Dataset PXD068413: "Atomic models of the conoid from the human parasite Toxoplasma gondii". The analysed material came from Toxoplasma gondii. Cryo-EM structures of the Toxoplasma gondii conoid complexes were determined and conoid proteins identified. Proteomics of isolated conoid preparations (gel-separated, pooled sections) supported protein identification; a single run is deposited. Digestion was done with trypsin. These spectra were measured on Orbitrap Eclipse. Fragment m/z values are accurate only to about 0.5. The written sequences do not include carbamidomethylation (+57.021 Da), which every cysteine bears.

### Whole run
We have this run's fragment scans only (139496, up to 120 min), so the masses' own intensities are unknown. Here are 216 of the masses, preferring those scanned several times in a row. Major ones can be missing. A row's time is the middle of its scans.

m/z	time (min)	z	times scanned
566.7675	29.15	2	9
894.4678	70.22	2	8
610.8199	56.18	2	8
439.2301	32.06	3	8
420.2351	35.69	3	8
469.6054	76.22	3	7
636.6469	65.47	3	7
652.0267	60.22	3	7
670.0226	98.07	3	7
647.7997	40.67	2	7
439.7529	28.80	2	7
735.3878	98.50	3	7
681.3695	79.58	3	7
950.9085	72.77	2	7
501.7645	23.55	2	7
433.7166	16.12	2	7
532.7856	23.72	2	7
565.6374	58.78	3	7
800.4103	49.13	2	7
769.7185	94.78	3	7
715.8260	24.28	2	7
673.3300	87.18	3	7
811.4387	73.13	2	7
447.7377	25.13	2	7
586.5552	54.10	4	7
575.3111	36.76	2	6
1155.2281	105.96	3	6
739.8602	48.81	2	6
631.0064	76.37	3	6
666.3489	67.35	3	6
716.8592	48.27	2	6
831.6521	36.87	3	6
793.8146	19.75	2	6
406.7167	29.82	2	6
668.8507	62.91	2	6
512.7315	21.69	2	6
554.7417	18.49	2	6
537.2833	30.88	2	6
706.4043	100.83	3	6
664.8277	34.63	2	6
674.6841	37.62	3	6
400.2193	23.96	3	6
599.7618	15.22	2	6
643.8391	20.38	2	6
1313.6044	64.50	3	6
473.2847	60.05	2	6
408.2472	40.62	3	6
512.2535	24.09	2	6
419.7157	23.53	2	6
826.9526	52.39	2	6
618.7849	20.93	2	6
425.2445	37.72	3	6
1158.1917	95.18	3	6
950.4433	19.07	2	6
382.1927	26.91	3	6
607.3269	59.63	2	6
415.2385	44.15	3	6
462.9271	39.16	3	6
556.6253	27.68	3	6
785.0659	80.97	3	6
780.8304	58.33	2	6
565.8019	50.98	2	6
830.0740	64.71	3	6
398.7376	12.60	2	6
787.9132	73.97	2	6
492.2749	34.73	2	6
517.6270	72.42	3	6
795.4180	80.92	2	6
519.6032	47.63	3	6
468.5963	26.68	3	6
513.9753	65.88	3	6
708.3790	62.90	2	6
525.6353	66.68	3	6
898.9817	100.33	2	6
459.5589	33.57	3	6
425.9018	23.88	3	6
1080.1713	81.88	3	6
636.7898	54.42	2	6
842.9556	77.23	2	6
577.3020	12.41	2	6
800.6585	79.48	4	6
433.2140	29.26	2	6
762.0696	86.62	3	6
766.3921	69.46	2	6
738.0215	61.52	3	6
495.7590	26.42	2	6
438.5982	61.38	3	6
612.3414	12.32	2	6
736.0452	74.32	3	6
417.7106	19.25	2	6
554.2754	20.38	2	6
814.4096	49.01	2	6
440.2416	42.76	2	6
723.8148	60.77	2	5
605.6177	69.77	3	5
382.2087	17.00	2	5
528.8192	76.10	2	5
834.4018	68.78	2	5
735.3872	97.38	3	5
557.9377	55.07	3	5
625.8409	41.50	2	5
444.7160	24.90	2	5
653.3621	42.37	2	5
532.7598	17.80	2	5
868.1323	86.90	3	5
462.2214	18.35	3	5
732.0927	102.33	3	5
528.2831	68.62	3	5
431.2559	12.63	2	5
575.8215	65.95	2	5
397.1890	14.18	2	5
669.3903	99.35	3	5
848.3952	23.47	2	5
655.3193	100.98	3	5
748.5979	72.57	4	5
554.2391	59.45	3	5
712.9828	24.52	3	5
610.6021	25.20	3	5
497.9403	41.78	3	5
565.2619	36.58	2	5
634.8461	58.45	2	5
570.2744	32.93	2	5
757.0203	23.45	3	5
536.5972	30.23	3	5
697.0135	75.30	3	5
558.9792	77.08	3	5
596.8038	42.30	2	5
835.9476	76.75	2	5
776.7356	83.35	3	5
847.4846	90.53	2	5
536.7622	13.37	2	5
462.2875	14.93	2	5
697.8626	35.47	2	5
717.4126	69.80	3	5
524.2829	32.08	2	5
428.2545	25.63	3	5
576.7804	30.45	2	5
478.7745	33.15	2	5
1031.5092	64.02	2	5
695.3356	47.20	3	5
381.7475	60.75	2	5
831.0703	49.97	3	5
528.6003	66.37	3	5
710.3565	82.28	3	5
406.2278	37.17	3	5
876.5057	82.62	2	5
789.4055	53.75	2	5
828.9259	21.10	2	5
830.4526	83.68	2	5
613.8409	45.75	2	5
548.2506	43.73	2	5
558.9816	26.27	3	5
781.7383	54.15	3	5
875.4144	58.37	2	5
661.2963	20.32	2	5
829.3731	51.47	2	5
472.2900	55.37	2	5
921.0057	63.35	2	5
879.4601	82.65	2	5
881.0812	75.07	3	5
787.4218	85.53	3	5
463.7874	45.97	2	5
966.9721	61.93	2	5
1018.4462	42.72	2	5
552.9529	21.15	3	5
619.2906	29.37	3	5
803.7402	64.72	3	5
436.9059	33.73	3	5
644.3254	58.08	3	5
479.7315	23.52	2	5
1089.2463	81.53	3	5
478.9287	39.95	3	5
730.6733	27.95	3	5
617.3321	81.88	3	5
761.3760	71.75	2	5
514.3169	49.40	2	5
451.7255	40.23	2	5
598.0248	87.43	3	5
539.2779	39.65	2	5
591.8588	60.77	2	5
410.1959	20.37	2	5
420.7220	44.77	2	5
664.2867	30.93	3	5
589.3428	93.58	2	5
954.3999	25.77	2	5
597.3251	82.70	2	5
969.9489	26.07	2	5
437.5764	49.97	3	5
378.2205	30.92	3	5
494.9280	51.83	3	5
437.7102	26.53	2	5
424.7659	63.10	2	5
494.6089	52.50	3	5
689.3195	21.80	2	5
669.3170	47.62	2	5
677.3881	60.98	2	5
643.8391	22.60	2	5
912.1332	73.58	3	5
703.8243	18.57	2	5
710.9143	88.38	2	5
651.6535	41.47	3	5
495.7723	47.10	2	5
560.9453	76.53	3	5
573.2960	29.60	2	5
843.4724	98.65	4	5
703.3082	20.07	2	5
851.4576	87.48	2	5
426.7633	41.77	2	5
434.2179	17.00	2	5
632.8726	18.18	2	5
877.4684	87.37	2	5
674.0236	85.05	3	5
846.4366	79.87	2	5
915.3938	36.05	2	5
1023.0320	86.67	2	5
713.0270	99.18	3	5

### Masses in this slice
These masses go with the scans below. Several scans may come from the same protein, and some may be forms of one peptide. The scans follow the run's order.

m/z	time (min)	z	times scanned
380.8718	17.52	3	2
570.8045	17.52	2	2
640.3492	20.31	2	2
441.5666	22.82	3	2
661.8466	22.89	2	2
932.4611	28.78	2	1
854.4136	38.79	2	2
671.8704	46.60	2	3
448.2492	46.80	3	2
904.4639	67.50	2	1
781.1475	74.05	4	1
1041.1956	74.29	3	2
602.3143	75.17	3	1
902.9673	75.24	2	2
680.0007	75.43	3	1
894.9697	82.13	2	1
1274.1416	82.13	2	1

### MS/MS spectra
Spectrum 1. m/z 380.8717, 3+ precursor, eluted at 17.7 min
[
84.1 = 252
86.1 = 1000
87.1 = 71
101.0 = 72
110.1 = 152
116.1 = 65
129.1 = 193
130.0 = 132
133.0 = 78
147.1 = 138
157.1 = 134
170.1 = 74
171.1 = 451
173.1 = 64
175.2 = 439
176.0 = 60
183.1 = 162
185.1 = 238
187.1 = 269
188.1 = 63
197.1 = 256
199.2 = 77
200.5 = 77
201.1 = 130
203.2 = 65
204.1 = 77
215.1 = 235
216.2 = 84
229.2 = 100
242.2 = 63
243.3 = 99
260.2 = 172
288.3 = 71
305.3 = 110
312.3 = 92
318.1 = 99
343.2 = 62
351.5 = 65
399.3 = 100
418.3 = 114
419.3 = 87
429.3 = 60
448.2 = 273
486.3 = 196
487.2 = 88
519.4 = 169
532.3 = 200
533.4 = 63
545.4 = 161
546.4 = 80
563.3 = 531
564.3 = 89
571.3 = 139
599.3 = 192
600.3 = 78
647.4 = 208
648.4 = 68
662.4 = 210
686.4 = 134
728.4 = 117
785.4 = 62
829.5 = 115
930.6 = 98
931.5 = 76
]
Hits:
  IPTTELSSHR | high
From: non-specific serine/threonine protein kinase (TGRH88_068290, A0A7J6K2G1)
Annotated peaks: immonium L/I 86.1, immonium H 110.1, y1 175.2, a2 183.1, y2 or b3 312.3, y3 399.3, y4 486.3, y5 599.3, y5 iso1 600.3, y6 728.4, y7 or b8 829.5, y8 930.6

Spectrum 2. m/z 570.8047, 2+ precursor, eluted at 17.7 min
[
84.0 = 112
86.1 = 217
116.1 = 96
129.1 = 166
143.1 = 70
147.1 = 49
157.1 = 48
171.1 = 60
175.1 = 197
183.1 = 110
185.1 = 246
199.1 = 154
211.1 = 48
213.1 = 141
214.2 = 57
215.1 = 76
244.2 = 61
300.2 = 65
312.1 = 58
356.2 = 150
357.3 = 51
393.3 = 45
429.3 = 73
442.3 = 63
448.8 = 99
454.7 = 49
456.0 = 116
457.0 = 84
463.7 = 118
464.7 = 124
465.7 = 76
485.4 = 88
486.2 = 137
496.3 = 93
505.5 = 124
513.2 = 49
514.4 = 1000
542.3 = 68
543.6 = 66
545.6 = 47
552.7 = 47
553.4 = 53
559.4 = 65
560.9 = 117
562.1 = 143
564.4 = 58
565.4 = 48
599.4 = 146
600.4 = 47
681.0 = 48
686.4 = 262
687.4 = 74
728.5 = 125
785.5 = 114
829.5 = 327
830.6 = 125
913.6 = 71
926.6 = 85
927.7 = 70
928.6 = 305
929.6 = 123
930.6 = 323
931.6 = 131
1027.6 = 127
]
The same neutral mass as scan 1, in a different charge state and at about the same time. Shared peaks include that scan's y1, y4, y5, y6 and y8.
Hits:
  IPTTELSSHR | high
From: non-specific serine/threonine protein kinase (TGRH88_068290, A0A7J6K2G1)
Annotated peaks: y1-H2O 157.1, y1 175.1, a2 183.1, b2 211.1, y5^2+ 300.2, y4 486.2, y9^2+ 514.4, b5 542.3, precursor-H2O^2+ 562.1, y5 599.4, y5 iso1 600.4, y6 728.5, y7 829.5, y7 iso1 830.6, y8 930.6, y8 iso1 931.6, y9 1027.6

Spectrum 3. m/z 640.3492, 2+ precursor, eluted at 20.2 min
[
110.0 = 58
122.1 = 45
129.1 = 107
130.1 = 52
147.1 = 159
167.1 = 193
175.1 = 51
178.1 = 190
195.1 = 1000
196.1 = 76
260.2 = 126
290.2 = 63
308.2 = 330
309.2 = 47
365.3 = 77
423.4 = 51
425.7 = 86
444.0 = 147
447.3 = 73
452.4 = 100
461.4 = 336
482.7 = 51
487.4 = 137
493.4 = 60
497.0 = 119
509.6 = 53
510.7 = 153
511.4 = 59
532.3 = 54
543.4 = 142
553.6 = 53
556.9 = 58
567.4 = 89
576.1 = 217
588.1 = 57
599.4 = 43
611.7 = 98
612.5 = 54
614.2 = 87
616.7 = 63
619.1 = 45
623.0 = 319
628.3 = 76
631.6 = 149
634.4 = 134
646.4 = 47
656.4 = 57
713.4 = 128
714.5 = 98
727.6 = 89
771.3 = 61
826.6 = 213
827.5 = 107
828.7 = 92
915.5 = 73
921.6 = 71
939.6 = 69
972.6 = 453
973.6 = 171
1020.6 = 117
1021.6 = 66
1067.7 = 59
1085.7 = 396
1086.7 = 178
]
Hits:
  GHLGSGHFGAVIK | high
From: non-specific serine/threonine protein kinase (TGRH88_068290, A0A7J6K2G1)
Annotated peaks: immonium H 110.0, y1-H2O 129.1, y1 147.1, a2 167.1, b2-NH3 178.1, b2 195.1, y2 260.2, b3-H2O 290.2, b3 308.2, b4 365.3, b9^2+ 425.7, b5 or b10-H2O^2+ 452.4, b10^2+ 461.4, y5 487.4, y11^2+ 543.4, b12^2+ 567.4, b7-H2O 628.3, precursor-H2O^2+ 631.6, y6 634.4, b7 646.4, y7 771.3, y9 915.5, b10 921.6, y10 972.6, y10 iso1 973.6, b11 1020.6, b11 iso1 1021.6, y11-H2O 1067.7, y11 1085.7, y11 iso1 1086.7

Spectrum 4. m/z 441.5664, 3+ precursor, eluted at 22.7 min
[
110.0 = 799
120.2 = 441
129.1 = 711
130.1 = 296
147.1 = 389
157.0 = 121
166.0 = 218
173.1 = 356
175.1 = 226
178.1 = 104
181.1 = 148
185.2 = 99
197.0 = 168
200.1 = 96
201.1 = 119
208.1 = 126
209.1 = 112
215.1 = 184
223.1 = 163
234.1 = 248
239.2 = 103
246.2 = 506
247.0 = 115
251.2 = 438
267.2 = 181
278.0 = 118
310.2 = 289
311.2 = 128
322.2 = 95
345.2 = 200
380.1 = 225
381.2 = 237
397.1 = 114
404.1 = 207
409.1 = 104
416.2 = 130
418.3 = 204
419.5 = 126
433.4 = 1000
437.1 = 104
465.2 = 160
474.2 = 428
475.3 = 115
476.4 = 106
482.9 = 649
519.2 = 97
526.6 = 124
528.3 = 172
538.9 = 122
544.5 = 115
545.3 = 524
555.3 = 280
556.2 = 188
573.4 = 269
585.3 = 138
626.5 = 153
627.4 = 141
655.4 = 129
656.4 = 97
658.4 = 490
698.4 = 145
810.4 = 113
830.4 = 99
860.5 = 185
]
Hits:
  LHELGFAHGDVK | high
From: non-specific serine/threonine protein kinase (TGRH88_068290, A0A7J6K2G1)
Annotated peaks: immonium H 110.0, immonium F 120.2, y1-H2O 129.1, y1 147.1, y2 246.2, b2 251.2, b3 380.1, y4 418.3, y5 555.3, y8 830.4

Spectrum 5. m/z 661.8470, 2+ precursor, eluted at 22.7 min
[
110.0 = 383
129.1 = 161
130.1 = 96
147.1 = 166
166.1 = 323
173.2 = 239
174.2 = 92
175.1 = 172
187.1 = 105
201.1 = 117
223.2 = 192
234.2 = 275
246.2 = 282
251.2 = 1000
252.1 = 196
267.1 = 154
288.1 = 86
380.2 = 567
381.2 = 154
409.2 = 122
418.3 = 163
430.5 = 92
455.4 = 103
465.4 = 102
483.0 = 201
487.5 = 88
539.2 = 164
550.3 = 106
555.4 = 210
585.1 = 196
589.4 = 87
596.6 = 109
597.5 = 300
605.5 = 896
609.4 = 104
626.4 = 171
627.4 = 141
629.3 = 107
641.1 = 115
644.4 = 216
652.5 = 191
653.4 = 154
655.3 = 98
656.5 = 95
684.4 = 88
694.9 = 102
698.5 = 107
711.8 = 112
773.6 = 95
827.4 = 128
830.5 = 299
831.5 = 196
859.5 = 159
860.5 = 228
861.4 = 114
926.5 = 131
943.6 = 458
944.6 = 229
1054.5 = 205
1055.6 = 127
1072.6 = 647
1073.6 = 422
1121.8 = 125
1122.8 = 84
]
Same neutral mass as scan 4, at another charge and at about the same time. Recurring here: that scan's b2, b3, y1, y2, y4, y5 and y8.
Hits:
  LHELGFAHGDVK | high
From: non-specific serine/threonine protein kinase (TGRH88_068290, A0A7J6K2G1)
Annotated peaks: immonium H 110.0, y1-H2O 129.1, y1 147.1, a2 223.2, y2 246.2, b2 251.2, b3 380.2, b3 iso1 381.2, y4 418.3, a4 465.4, b5 550.3, y5 555.4, y11^2+ 605.5, y6-NH3 609.4, y6 626.4, y7 773.6, y8 830.5, y8 iso1 831.5, y9-NH3 926.5, y9 943.6, y9 iso1 944.6, y10-H2O 1054.5, y10-H2O iso1 1055.6, y10 1072.6, y10 iso1 1073.6

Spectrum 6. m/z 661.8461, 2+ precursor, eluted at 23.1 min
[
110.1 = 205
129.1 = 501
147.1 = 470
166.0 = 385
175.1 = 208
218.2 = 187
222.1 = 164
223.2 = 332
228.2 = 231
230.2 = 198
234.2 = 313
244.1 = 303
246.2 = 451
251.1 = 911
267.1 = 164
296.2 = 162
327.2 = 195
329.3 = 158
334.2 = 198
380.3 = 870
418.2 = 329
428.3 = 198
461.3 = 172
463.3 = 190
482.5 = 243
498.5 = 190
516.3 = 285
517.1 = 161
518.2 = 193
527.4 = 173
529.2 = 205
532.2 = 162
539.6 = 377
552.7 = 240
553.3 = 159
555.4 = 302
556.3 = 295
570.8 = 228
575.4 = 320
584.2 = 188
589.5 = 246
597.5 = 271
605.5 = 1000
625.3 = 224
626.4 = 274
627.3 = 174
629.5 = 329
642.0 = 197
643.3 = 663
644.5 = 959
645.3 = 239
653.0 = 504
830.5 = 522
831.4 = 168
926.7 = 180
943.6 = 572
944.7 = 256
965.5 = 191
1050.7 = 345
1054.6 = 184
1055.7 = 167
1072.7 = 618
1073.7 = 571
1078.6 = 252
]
Same neutral mass as scan 4, in a different charge state and at about the same time. The peaks in common include that scan's b2, b3, y1, y2, y4, y5 and y8.
Hits:
  LHELGFAHGDVK | high
From: non-specific serine/threonine protein kinase (TGRH88_068290, A0A7J6K2G1)
Annotated peaks: immonium H 110.1, y1-H2O 129.1, y1 147.1, a2 223.2, y2-H2O 228.2, y2 246.2, b2 251.1, b3 380.3, y4 418.2, y5 555.4, y11^2+ 605.5, y6 626.4, precursor-H2O^2+ 653.0, y8 830.5, y8 iso1 831.4, y9 943.6, y9 iso1 944.7, y10-H2O 1054.6, y10 1072.7

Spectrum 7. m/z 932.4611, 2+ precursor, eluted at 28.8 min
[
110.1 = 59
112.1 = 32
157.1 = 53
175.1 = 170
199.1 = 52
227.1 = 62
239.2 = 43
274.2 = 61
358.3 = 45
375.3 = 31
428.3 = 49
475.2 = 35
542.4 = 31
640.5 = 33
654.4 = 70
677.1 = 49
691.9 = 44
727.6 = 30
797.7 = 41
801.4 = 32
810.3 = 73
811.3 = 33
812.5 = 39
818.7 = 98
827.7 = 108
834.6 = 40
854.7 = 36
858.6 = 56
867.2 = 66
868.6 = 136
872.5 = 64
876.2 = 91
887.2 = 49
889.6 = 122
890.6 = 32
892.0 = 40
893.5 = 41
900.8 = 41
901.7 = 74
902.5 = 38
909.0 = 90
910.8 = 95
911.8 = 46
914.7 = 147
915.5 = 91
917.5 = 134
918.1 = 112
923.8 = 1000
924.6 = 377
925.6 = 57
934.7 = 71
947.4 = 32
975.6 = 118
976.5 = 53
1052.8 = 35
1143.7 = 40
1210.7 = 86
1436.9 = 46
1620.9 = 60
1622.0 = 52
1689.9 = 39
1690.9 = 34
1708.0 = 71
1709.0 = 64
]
Hits:
  RSPSPESAYPATSSASLR | high
From: non-specific serine/threonine protein kinase (TGRH88_068290, A0A7J6K2G1)
Annotated peaks: y1-H2O 157.1, y1 175.1, b2-NH3 227.1, y3-NH3 358.3, y3 375.3, b4 428.3, b6 654.4, b8 812.5, y17^2+ 854.7, y9-NH3 872.5, y9 889.6, y9 iso1 890.6, precursor-H2O^2+ 923.8, b9 975.6, b9 iso1 976.5, y10 1052.8, b11 1143.7, y12 1210.7, y14 1436.9, y16 1620.9, y16 iso1 1622.0, y17 1708.0, y17 iso1 1709.0

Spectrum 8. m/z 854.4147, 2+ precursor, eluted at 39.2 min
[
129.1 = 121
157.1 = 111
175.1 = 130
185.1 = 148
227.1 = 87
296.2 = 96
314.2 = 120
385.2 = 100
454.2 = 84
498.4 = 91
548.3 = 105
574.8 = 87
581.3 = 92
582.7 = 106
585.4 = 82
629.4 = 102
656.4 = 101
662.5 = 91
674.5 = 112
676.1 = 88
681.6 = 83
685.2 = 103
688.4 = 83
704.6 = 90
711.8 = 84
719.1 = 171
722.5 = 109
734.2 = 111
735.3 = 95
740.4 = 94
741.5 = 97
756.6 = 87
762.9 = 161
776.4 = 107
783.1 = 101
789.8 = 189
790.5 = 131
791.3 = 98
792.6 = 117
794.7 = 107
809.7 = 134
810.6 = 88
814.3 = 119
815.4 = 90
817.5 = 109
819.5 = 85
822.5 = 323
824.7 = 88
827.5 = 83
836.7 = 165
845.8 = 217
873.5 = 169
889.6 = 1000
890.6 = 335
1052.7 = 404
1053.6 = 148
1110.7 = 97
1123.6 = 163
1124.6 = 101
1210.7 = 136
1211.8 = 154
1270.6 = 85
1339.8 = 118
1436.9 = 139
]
Against scan 7, the neutral mass is about 156.09 Da lighter. Shared peaks include that scan's y1, y9, y10, y12 and y14. Shifted by that mass: that scan's b6 to 498.4 (b5 here), b8 to 656.4 (b7 here), b9 to 819.5 (b8 here).
Hits:
  SPSPESAYPATSSASLR | high
From: non-specific serine/threonine protein kinase (TGRH88_068290, A0A7J6K2G1)
Annotated peaks: y1 175.1, b2 185.1, b5 498.4, b6 585.4, b7 656.4, y14^2+ 719.1, y8 792.6, b8 819.5, precursor-H2O^2+ 845.8, y9 889.6, y9 iso1 890.6, y10 1052.7, y10 iso1 1053.6, y11 1123.6, y11 iso1 1124.6, y12 1210.7, y13 1339.8, y14 1436.9

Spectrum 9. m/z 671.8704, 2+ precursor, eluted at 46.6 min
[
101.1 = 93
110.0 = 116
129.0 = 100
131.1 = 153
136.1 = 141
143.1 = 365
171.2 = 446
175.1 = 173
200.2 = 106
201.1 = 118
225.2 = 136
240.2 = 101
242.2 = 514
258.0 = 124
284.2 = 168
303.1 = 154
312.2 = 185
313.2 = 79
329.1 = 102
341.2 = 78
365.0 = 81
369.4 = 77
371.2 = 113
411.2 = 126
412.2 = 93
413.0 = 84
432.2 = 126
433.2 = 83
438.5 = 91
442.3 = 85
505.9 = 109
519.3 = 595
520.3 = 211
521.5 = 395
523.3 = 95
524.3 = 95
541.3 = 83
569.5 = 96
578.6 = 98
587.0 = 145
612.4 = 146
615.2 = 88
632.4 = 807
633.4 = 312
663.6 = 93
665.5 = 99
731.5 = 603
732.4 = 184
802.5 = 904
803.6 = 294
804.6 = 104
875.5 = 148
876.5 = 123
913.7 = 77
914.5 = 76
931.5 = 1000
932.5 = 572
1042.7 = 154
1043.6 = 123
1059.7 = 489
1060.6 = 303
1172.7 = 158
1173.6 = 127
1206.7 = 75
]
Hits:
  AVLQEAVLSEQR | high
From: non-specific serine/threonine protein kinase (TGRH88_068290, A0A7J6K2G1)
Annotated peaks: a2 143.1, b2 171.2, y1 175.1, b3 284.2, y2 303.1, y3 432.2, y4 519.3, y4 iso1 520.3, b5-H2O 523.3, b5 541.3, y10^2+ 587.0, b6 612.4, y5 632.4, y5 iso1 633.4, y6 731.5, y6 iso1 732.4, y7 802.5, y7 iso1 803.6, y8-H2O 913.7, y8 931.5, y8 iso1 932.5, y9 1059.7, y9 iso1 1060.6, y10 1172.7, y10 iso1 1173.6

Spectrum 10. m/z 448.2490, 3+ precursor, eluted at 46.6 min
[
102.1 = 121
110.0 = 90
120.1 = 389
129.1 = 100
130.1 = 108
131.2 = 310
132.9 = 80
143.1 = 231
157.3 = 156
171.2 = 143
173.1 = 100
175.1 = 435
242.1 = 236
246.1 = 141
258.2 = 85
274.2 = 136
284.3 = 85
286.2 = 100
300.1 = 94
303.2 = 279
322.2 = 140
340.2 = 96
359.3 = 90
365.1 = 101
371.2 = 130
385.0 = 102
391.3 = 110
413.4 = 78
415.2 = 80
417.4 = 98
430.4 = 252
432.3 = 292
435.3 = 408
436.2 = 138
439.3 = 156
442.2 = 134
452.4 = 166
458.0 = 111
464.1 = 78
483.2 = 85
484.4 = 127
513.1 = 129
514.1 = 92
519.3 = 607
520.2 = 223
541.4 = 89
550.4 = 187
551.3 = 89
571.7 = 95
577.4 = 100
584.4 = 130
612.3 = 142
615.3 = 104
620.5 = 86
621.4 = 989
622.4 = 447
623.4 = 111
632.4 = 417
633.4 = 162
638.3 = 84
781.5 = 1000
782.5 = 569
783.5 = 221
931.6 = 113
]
The same neutral mass as scan 9, at another charge and at about the same time. Recurring here: that scan's b5, b6, y1, y2, y3, y4, y5 and y8.
Hits:
  AVLQEAVLSEQR | high
From: non-specific serine/threonine protein kinase (TGRH88_068290, A0A7J6K2G1)
Annotated peaks: a2 143.1, b2 171.2, y1 175.1, b3 284.3, y2-NH3 286.2, y2 303.2, y3-NH3 415.2, y3 432.3, y4 519.3, y4 iso1 520.2, b5 541.4, b6 612.3, y5-NH3 615.3, y5 632.4, y5 iso1 633.4, y8 931.6

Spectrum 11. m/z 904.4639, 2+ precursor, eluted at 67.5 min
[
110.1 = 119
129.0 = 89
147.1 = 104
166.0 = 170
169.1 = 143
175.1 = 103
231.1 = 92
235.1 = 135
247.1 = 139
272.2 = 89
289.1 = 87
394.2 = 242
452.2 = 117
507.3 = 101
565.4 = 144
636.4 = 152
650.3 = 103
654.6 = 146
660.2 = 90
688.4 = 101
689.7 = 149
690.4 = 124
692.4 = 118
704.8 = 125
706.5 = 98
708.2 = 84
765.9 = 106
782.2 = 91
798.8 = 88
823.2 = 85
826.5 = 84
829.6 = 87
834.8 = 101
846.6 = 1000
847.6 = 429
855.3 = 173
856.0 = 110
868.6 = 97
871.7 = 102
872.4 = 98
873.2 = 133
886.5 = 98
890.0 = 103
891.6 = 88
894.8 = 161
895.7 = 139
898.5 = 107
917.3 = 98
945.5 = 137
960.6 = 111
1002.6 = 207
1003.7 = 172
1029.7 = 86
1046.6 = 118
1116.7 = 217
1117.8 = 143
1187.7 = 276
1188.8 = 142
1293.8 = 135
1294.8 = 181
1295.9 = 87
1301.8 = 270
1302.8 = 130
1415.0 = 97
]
Hits:
  VM(+15.99)M(+15.99)INANGVPIALYNR | high
From: non-specific serine/threonine protein kinase (TGRH88_068290, A0A7J6K2G1)
Annotated peaks: y1 175.1, b2 247.1, y2-NH3 272.2, y2 289.1, b3 394.2, y3 452.2, b4 507.3, y4 565.4, y5 636.4, b6 692.4, y13^2+ 708.2, y7 846.6, y7 iso1 847.6, y8 945.5, y9 1002.6, y10 1116.7, y10 iso1 1117.8, y11 1187.7, y11 iso1 1188.8, y12 1301.8, y12 iso1 1302.8, y13 1415.0

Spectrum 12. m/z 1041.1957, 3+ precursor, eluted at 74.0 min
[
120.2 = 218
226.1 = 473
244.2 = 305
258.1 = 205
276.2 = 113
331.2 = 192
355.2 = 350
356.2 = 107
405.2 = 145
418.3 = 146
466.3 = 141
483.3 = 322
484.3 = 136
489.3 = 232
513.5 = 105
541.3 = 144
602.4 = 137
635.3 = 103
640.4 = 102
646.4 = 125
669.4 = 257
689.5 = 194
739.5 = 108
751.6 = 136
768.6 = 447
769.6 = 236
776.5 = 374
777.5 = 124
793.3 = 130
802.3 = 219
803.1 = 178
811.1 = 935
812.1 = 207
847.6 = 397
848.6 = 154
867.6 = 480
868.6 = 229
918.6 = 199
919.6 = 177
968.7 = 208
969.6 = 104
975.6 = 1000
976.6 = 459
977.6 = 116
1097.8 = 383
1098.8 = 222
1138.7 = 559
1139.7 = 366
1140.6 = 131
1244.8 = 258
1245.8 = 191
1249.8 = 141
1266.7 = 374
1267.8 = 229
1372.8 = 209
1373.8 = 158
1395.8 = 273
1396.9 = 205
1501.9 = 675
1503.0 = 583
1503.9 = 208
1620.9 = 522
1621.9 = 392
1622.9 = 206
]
Hits:
  KPSLSGVVVTEFQEPQEQYGAASSLASSPK | high
From: non-specific serine/threonine protein kinase (TGRH88_068290, A0A7J6K2G1)
Annotated peaks: immonium F 120.2, b2 or y2-H2O 226.1, y2 244.2, y3 331.2, y4 418.3, y5 489.3, b5 513.5, y6 602.4, b7 669.4, y7 689.5, b14^2+ or b8-NH3 751.6, b8 768.6, b8 iso1 769.6, y8 776.5, y8 iso1 777.5, y16^2+ 811.1, y9 847.6, y9 iso1 848.6, b9 867.6, b9 iso1 868.6, y10 918.6, b10 968.7, b10 iso1 969.6, y11 975.6, y11 iso1 976.6, b11 1097.8, b11 iso1 1098.8, y12 1138.7, y12 iso1 1139.7, b12 1244.8, b12 iso1 1245.8, y13-NH3 1249.8, y13 1266.7, y13 iso1 1267.8, b13 1372.8, b13 iso1 1373.8, y14 1395.8, y14 iso1 1396.9, b14 1501.9, b14 iso1 1503.0, y16 1620.9, y16 iso1 1621.9

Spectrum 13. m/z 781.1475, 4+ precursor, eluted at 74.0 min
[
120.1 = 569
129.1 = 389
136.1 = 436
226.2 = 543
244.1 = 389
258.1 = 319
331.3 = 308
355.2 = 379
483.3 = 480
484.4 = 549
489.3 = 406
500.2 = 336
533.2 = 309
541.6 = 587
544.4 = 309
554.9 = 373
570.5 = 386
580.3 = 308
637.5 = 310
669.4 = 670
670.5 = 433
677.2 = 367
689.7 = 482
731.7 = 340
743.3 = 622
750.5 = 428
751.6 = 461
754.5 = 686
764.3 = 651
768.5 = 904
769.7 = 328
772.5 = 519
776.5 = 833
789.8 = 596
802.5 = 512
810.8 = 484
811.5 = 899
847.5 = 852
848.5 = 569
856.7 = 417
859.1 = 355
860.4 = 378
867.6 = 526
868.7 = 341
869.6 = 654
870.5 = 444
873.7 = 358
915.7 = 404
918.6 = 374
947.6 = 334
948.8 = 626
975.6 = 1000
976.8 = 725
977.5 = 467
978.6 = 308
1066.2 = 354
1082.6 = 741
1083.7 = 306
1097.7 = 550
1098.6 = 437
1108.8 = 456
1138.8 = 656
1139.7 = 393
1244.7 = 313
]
The same neutral mass as scan 12, at another charge and at about the same time. Shared peaks include scan 12's b11, y2, y3, y5, y8, y9, y10 and y11.
Hits:
  KPSLSGVVVTEFQEPQEQYGAASSLASSPK | high
From: non-specific serine/threonine protein kinase (TGRH88_068290, A0A7J6K2G1)
Annotated peaks: immonium F 120.1, immonium Y 136.1, b2 226.2, y2 244.1, y3 331.3, y5 489.3, b6 570.5, b7 669.4, b14^2+ 751.6, b8 768.5, b8 iso1 769.7, y8 776.5, y9 847.5, y9 iso1 848.5, b9 867.6, b9 iso1 868.7, y10 918.6, y11 975.6, y11 iso1 976.8, b11 1097.7, b11 iso1 1098.6

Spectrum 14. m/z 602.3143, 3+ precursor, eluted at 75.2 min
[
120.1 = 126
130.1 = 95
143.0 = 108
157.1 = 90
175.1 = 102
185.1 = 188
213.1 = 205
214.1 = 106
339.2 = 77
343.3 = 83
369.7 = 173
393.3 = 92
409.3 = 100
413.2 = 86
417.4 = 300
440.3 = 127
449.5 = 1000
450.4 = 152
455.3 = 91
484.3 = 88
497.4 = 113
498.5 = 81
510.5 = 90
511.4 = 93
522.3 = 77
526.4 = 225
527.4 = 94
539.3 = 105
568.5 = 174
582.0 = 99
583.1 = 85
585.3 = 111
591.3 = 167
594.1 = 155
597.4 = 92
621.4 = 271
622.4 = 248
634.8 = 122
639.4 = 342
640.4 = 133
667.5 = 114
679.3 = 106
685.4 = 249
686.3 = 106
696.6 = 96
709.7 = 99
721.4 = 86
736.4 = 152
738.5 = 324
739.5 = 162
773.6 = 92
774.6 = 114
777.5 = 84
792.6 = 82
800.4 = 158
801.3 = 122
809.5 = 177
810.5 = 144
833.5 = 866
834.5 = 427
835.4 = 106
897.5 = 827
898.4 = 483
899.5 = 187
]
Hits:
  AAAAQLLVAVPDYEAM(+15.99)R | high
From: non-specific serine/threonine protein kinase (TGRH88_068290, A0A7J6K2G1)
Annotated peaks: y1 175.1, y5^2+ 343.3, y3 393.3, b5 413.2, y7^2+ 449.5, y4 522.3, b6 526.4, b6 iso1 527.4, b7 639.4, y5 685.4, y5 iso1 686.3, b8 738.5, b8 iso1 739.5, y6 800.4, b9 809.5, y7 897.5, y7 iso1 898.4

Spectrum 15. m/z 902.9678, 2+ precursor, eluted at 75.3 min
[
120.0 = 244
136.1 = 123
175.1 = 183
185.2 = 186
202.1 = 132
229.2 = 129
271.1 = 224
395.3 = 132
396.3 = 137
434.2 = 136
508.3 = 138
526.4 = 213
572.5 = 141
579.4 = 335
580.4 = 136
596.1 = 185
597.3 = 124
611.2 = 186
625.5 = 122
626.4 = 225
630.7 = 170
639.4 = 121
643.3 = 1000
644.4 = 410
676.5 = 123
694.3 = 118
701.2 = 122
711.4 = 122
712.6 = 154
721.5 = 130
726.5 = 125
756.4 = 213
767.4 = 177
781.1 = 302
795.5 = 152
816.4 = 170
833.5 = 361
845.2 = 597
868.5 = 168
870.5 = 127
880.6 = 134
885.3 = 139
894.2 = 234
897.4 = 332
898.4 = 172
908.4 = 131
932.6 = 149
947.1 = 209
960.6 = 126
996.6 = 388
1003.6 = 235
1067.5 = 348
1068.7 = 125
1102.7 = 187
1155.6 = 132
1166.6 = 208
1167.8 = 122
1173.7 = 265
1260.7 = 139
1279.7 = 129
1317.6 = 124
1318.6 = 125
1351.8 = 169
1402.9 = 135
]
The same neutral mass as scan 14, in a different charge state and at about the same time. Recurring here: that scan's b6, b7, y1 and y7.
Hits:
  AAAAQLLVAVPDYEAM(+15.99)R | fairly high
From: non-specific serine/threonine protein kinase (TGRH88_068290, A0A7J6K2G1)
Annotated peaks: immonium Y 136.1, y1 175.1, b5-H2O 395.3, b5-NH3 396.3, b6-H2O 508.3, b6 526.4, b7 639.4, b8-NH3 721.5, a10 880.6, precursor-H2O^2+ 894.2, y7 897.4, y7 iso1 898.4, y8 996.6, y9 1067.5, y9 iso1 1068.7, b12-H2O 1102.7, y10 1166.6, y10 iso1 1167.8, y11 1279.7

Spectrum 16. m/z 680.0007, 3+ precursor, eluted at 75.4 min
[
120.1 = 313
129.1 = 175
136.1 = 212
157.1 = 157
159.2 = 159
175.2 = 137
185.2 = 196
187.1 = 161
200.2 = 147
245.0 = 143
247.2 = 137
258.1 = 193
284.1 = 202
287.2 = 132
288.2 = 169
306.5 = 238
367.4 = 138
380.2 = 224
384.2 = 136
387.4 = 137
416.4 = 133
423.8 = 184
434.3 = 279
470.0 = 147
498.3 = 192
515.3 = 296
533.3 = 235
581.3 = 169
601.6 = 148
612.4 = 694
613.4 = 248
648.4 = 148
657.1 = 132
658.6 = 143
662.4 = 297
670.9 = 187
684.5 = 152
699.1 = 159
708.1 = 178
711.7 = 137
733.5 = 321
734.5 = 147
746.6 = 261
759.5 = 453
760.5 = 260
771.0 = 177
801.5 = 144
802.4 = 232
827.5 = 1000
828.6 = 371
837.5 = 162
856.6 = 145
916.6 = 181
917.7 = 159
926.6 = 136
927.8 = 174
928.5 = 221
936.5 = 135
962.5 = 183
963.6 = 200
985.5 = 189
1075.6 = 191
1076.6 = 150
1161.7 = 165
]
Hits:
  QPPGAVESAVDEVFPPNER | fairly high
From: non-specific serine/threonine protein kinase (TGRH88_068290, A0A7J6K2G1)
Annotated peaks: immonium F 120.1, y1-H2O 157.1, y1 175.2, y2-NH3 287.2, b4 380.2, b5-NH3 434.3, y4-NH3 498.3, y4 515.3, b6-NH3 533.3, y10^2+ 601.6, y5 612.4, y5 iso1 613.4, b7-NH3 662.4, y6 759.5, y6 iso1 760.5, b9 837.5, b10 936.5

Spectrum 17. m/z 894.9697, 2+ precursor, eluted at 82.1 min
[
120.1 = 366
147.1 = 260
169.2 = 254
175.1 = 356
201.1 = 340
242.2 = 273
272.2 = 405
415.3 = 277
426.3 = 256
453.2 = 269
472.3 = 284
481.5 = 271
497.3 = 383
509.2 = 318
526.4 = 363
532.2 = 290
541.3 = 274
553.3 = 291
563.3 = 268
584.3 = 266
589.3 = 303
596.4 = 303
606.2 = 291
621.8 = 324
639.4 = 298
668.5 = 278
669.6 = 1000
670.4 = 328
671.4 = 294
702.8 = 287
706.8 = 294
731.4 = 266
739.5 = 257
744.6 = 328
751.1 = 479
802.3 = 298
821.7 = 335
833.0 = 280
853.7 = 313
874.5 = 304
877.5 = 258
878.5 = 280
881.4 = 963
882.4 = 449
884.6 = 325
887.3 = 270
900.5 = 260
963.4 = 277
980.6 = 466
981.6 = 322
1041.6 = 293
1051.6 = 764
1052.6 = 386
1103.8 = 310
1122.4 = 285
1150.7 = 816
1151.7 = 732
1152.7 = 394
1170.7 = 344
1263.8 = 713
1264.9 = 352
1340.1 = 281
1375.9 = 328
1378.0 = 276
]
Compared with scan 15, this peptide measures about 16.00 Da lighter. The peaks in common include scan 15's b6, b7 and y1. Shifted by that mass: scan 15's y7 to 881.4, y8 to 980.6, y9 to 1051.6, y10 to 1150.7, y11 to 1263.8.
Hits:
  AAAAQLLVAVPDYEAMR | fairly high
From: non-specific serine/threonine protein kinase (TGRH88_068290, A0A7J6K2G1)
Annotated peaks: y1 175.1, b6 526.4, b7 639.4, y5 669.6, y5 iso1 670.4, y7 881.4, y7 iso1 882.4, y8 980.6, y8 iso1 981.6, y9 1051.6, y9 iso1 1052.6, y10 1150.7, y10 iso1 1151.7, y11 1263.8, y11 iso1 1264.9

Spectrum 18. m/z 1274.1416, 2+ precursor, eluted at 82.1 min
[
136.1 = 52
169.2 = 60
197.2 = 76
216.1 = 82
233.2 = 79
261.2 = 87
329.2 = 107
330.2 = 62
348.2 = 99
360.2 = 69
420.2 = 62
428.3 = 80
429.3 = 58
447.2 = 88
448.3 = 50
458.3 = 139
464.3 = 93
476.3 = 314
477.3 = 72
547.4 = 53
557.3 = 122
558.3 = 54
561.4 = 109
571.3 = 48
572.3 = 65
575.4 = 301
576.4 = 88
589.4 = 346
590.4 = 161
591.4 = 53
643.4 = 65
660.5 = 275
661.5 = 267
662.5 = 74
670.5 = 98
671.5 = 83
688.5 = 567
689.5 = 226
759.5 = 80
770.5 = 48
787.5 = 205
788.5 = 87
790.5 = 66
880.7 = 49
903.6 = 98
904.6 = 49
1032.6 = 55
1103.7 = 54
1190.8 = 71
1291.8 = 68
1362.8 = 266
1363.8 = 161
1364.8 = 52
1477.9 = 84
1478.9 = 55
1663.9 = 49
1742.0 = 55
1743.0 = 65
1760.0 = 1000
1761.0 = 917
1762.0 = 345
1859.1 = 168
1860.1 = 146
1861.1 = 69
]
Hits:
  VPYSQIVPNADATSAELEAGISSAR isolated at M+1 | high
From: non-specific serine/threonine protein kinase (TGRH88_068290, A0A7J6K2G1)
Annotated peaks: immonium Y 136.1, a2 169.2, b2 197.2, b3 360.2, y4 420.2, b4 447.2, a5 547.4, b5-H2O 557.3, y6-H2O 572.3, b5 575.4, b5 iso1 576.4, y6 590.4, y6 iso1 591.4, y7-H2O 643.4, a6 660.5, y7 661.5, y7 iso1 662.5, b6-H2O 670.5, b6 688.5, b6 iso1 689.5, a7 759.5, b7-NH3 770.5, b7 787.5, b7 iso1 788.5, y8 790.5, y18^2+ 880.7, y9 903.6, y9 iso1 904.6, y10 1032.6, y11 1103.7, y12 1190.8, y13 1291.8, y14 1362.8, y14 iso1 1363.8, y15 1477.9, y15 iso1 1478.9, y18-H2O 1742.0, y18-NH3 1743.0, y18 1760.0, y18 iso1 1761.0, y19 1859.1, y19 iso1 1860.1

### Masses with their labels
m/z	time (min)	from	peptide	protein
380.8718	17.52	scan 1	IPTTELSSHR	non-specific serine/threonine protein kinase (A0A7J6K2G1)
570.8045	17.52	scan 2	IPTTELSSHR	non-specific serine/threonine protein kinase (A0A7J6K2G1)
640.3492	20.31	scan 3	GHLGSGHFGAVIK	non-specific serine/threonine protein kinase (A0A7J6K2G1)
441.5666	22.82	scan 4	LHELGFAHGDVK	non-specific serine/threonine protein kinase (A0A7J6K2G1)
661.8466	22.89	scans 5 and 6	LHELGFAHGDVK	non-specific serine/threonine protein kinase (A0A7J6K2G1)
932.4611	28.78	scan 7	RSPSPESAYPATSSASLR	non-specific serine/threonine protein kinase (A0A7J6K2G1)
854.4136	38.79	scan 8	SPSPESAYPATSSASLR	non-specific serine/threonine protein kinase (A0A7J6K2G1)
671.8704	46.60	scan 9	AVLQEAVLSEQR	non-specific serine/threonine protein kinase (A0A7J6K2G1)
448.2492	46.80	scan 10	AVLQEAVLSEQR	non-specific serine/threonine protein kinase (A0A7J6K2G1)
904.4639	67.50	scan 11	VM(+15.99)M(+15.99)INANGVPIALYNR	non-specific serine/threonine protein kinase (A0A7J6K2G1)
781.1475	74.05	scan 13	KPSLSGVVVTEFQEPQEQYGAASSLASSPK	non-specific serine/threonine protein kinase (A0A7J6K2G1)
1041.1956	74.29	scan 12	KPSLSGVVVTEFQEPQEQYGAASSLASSPK	non-specific serine/threonine protein kinase (A0A7J6K2G1)
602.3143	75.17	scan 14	AAAAQLLVAVPDYEAM(+15.99)R	non-specific serine/threonine protein kinase (A0A7J6K2G1)
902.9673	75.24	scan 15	AAAAQLLVAVPDYEAM(+15.99)R	non-specific serine/threonine protein kinase (A0A7J6K2G1)
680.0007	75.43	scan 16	QPPGAVESAVDEVFPPNER	non-specific serine/threonine protein kinase (A0A7J6K2G1)
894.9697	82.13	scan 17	AAAAQLLVAVPDYEAMR	non-specific serine/threonine protein kinase (A0A7J6K2G1)
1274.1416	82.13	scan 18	VPYSQIVPNADATSAELEAGISSAR isolated at M+1	non-specific serine/threonine protein kinase (A0A7J6K2G1)

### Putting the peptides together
- Scans 1, 2, 3, 4, 5, 6, 7, 8, 9, 10, 11, 12, 13, 14, 15, 16, 17 and 18: 11 peptides of non-specific serine/threonine protein kinase (TGRH88_068290, A0A7J6K2G1). These scans cover residues 110-127, 169-198, 307-335, 345-392, 405-429, 530-541 and 697-706 of its 707 residues.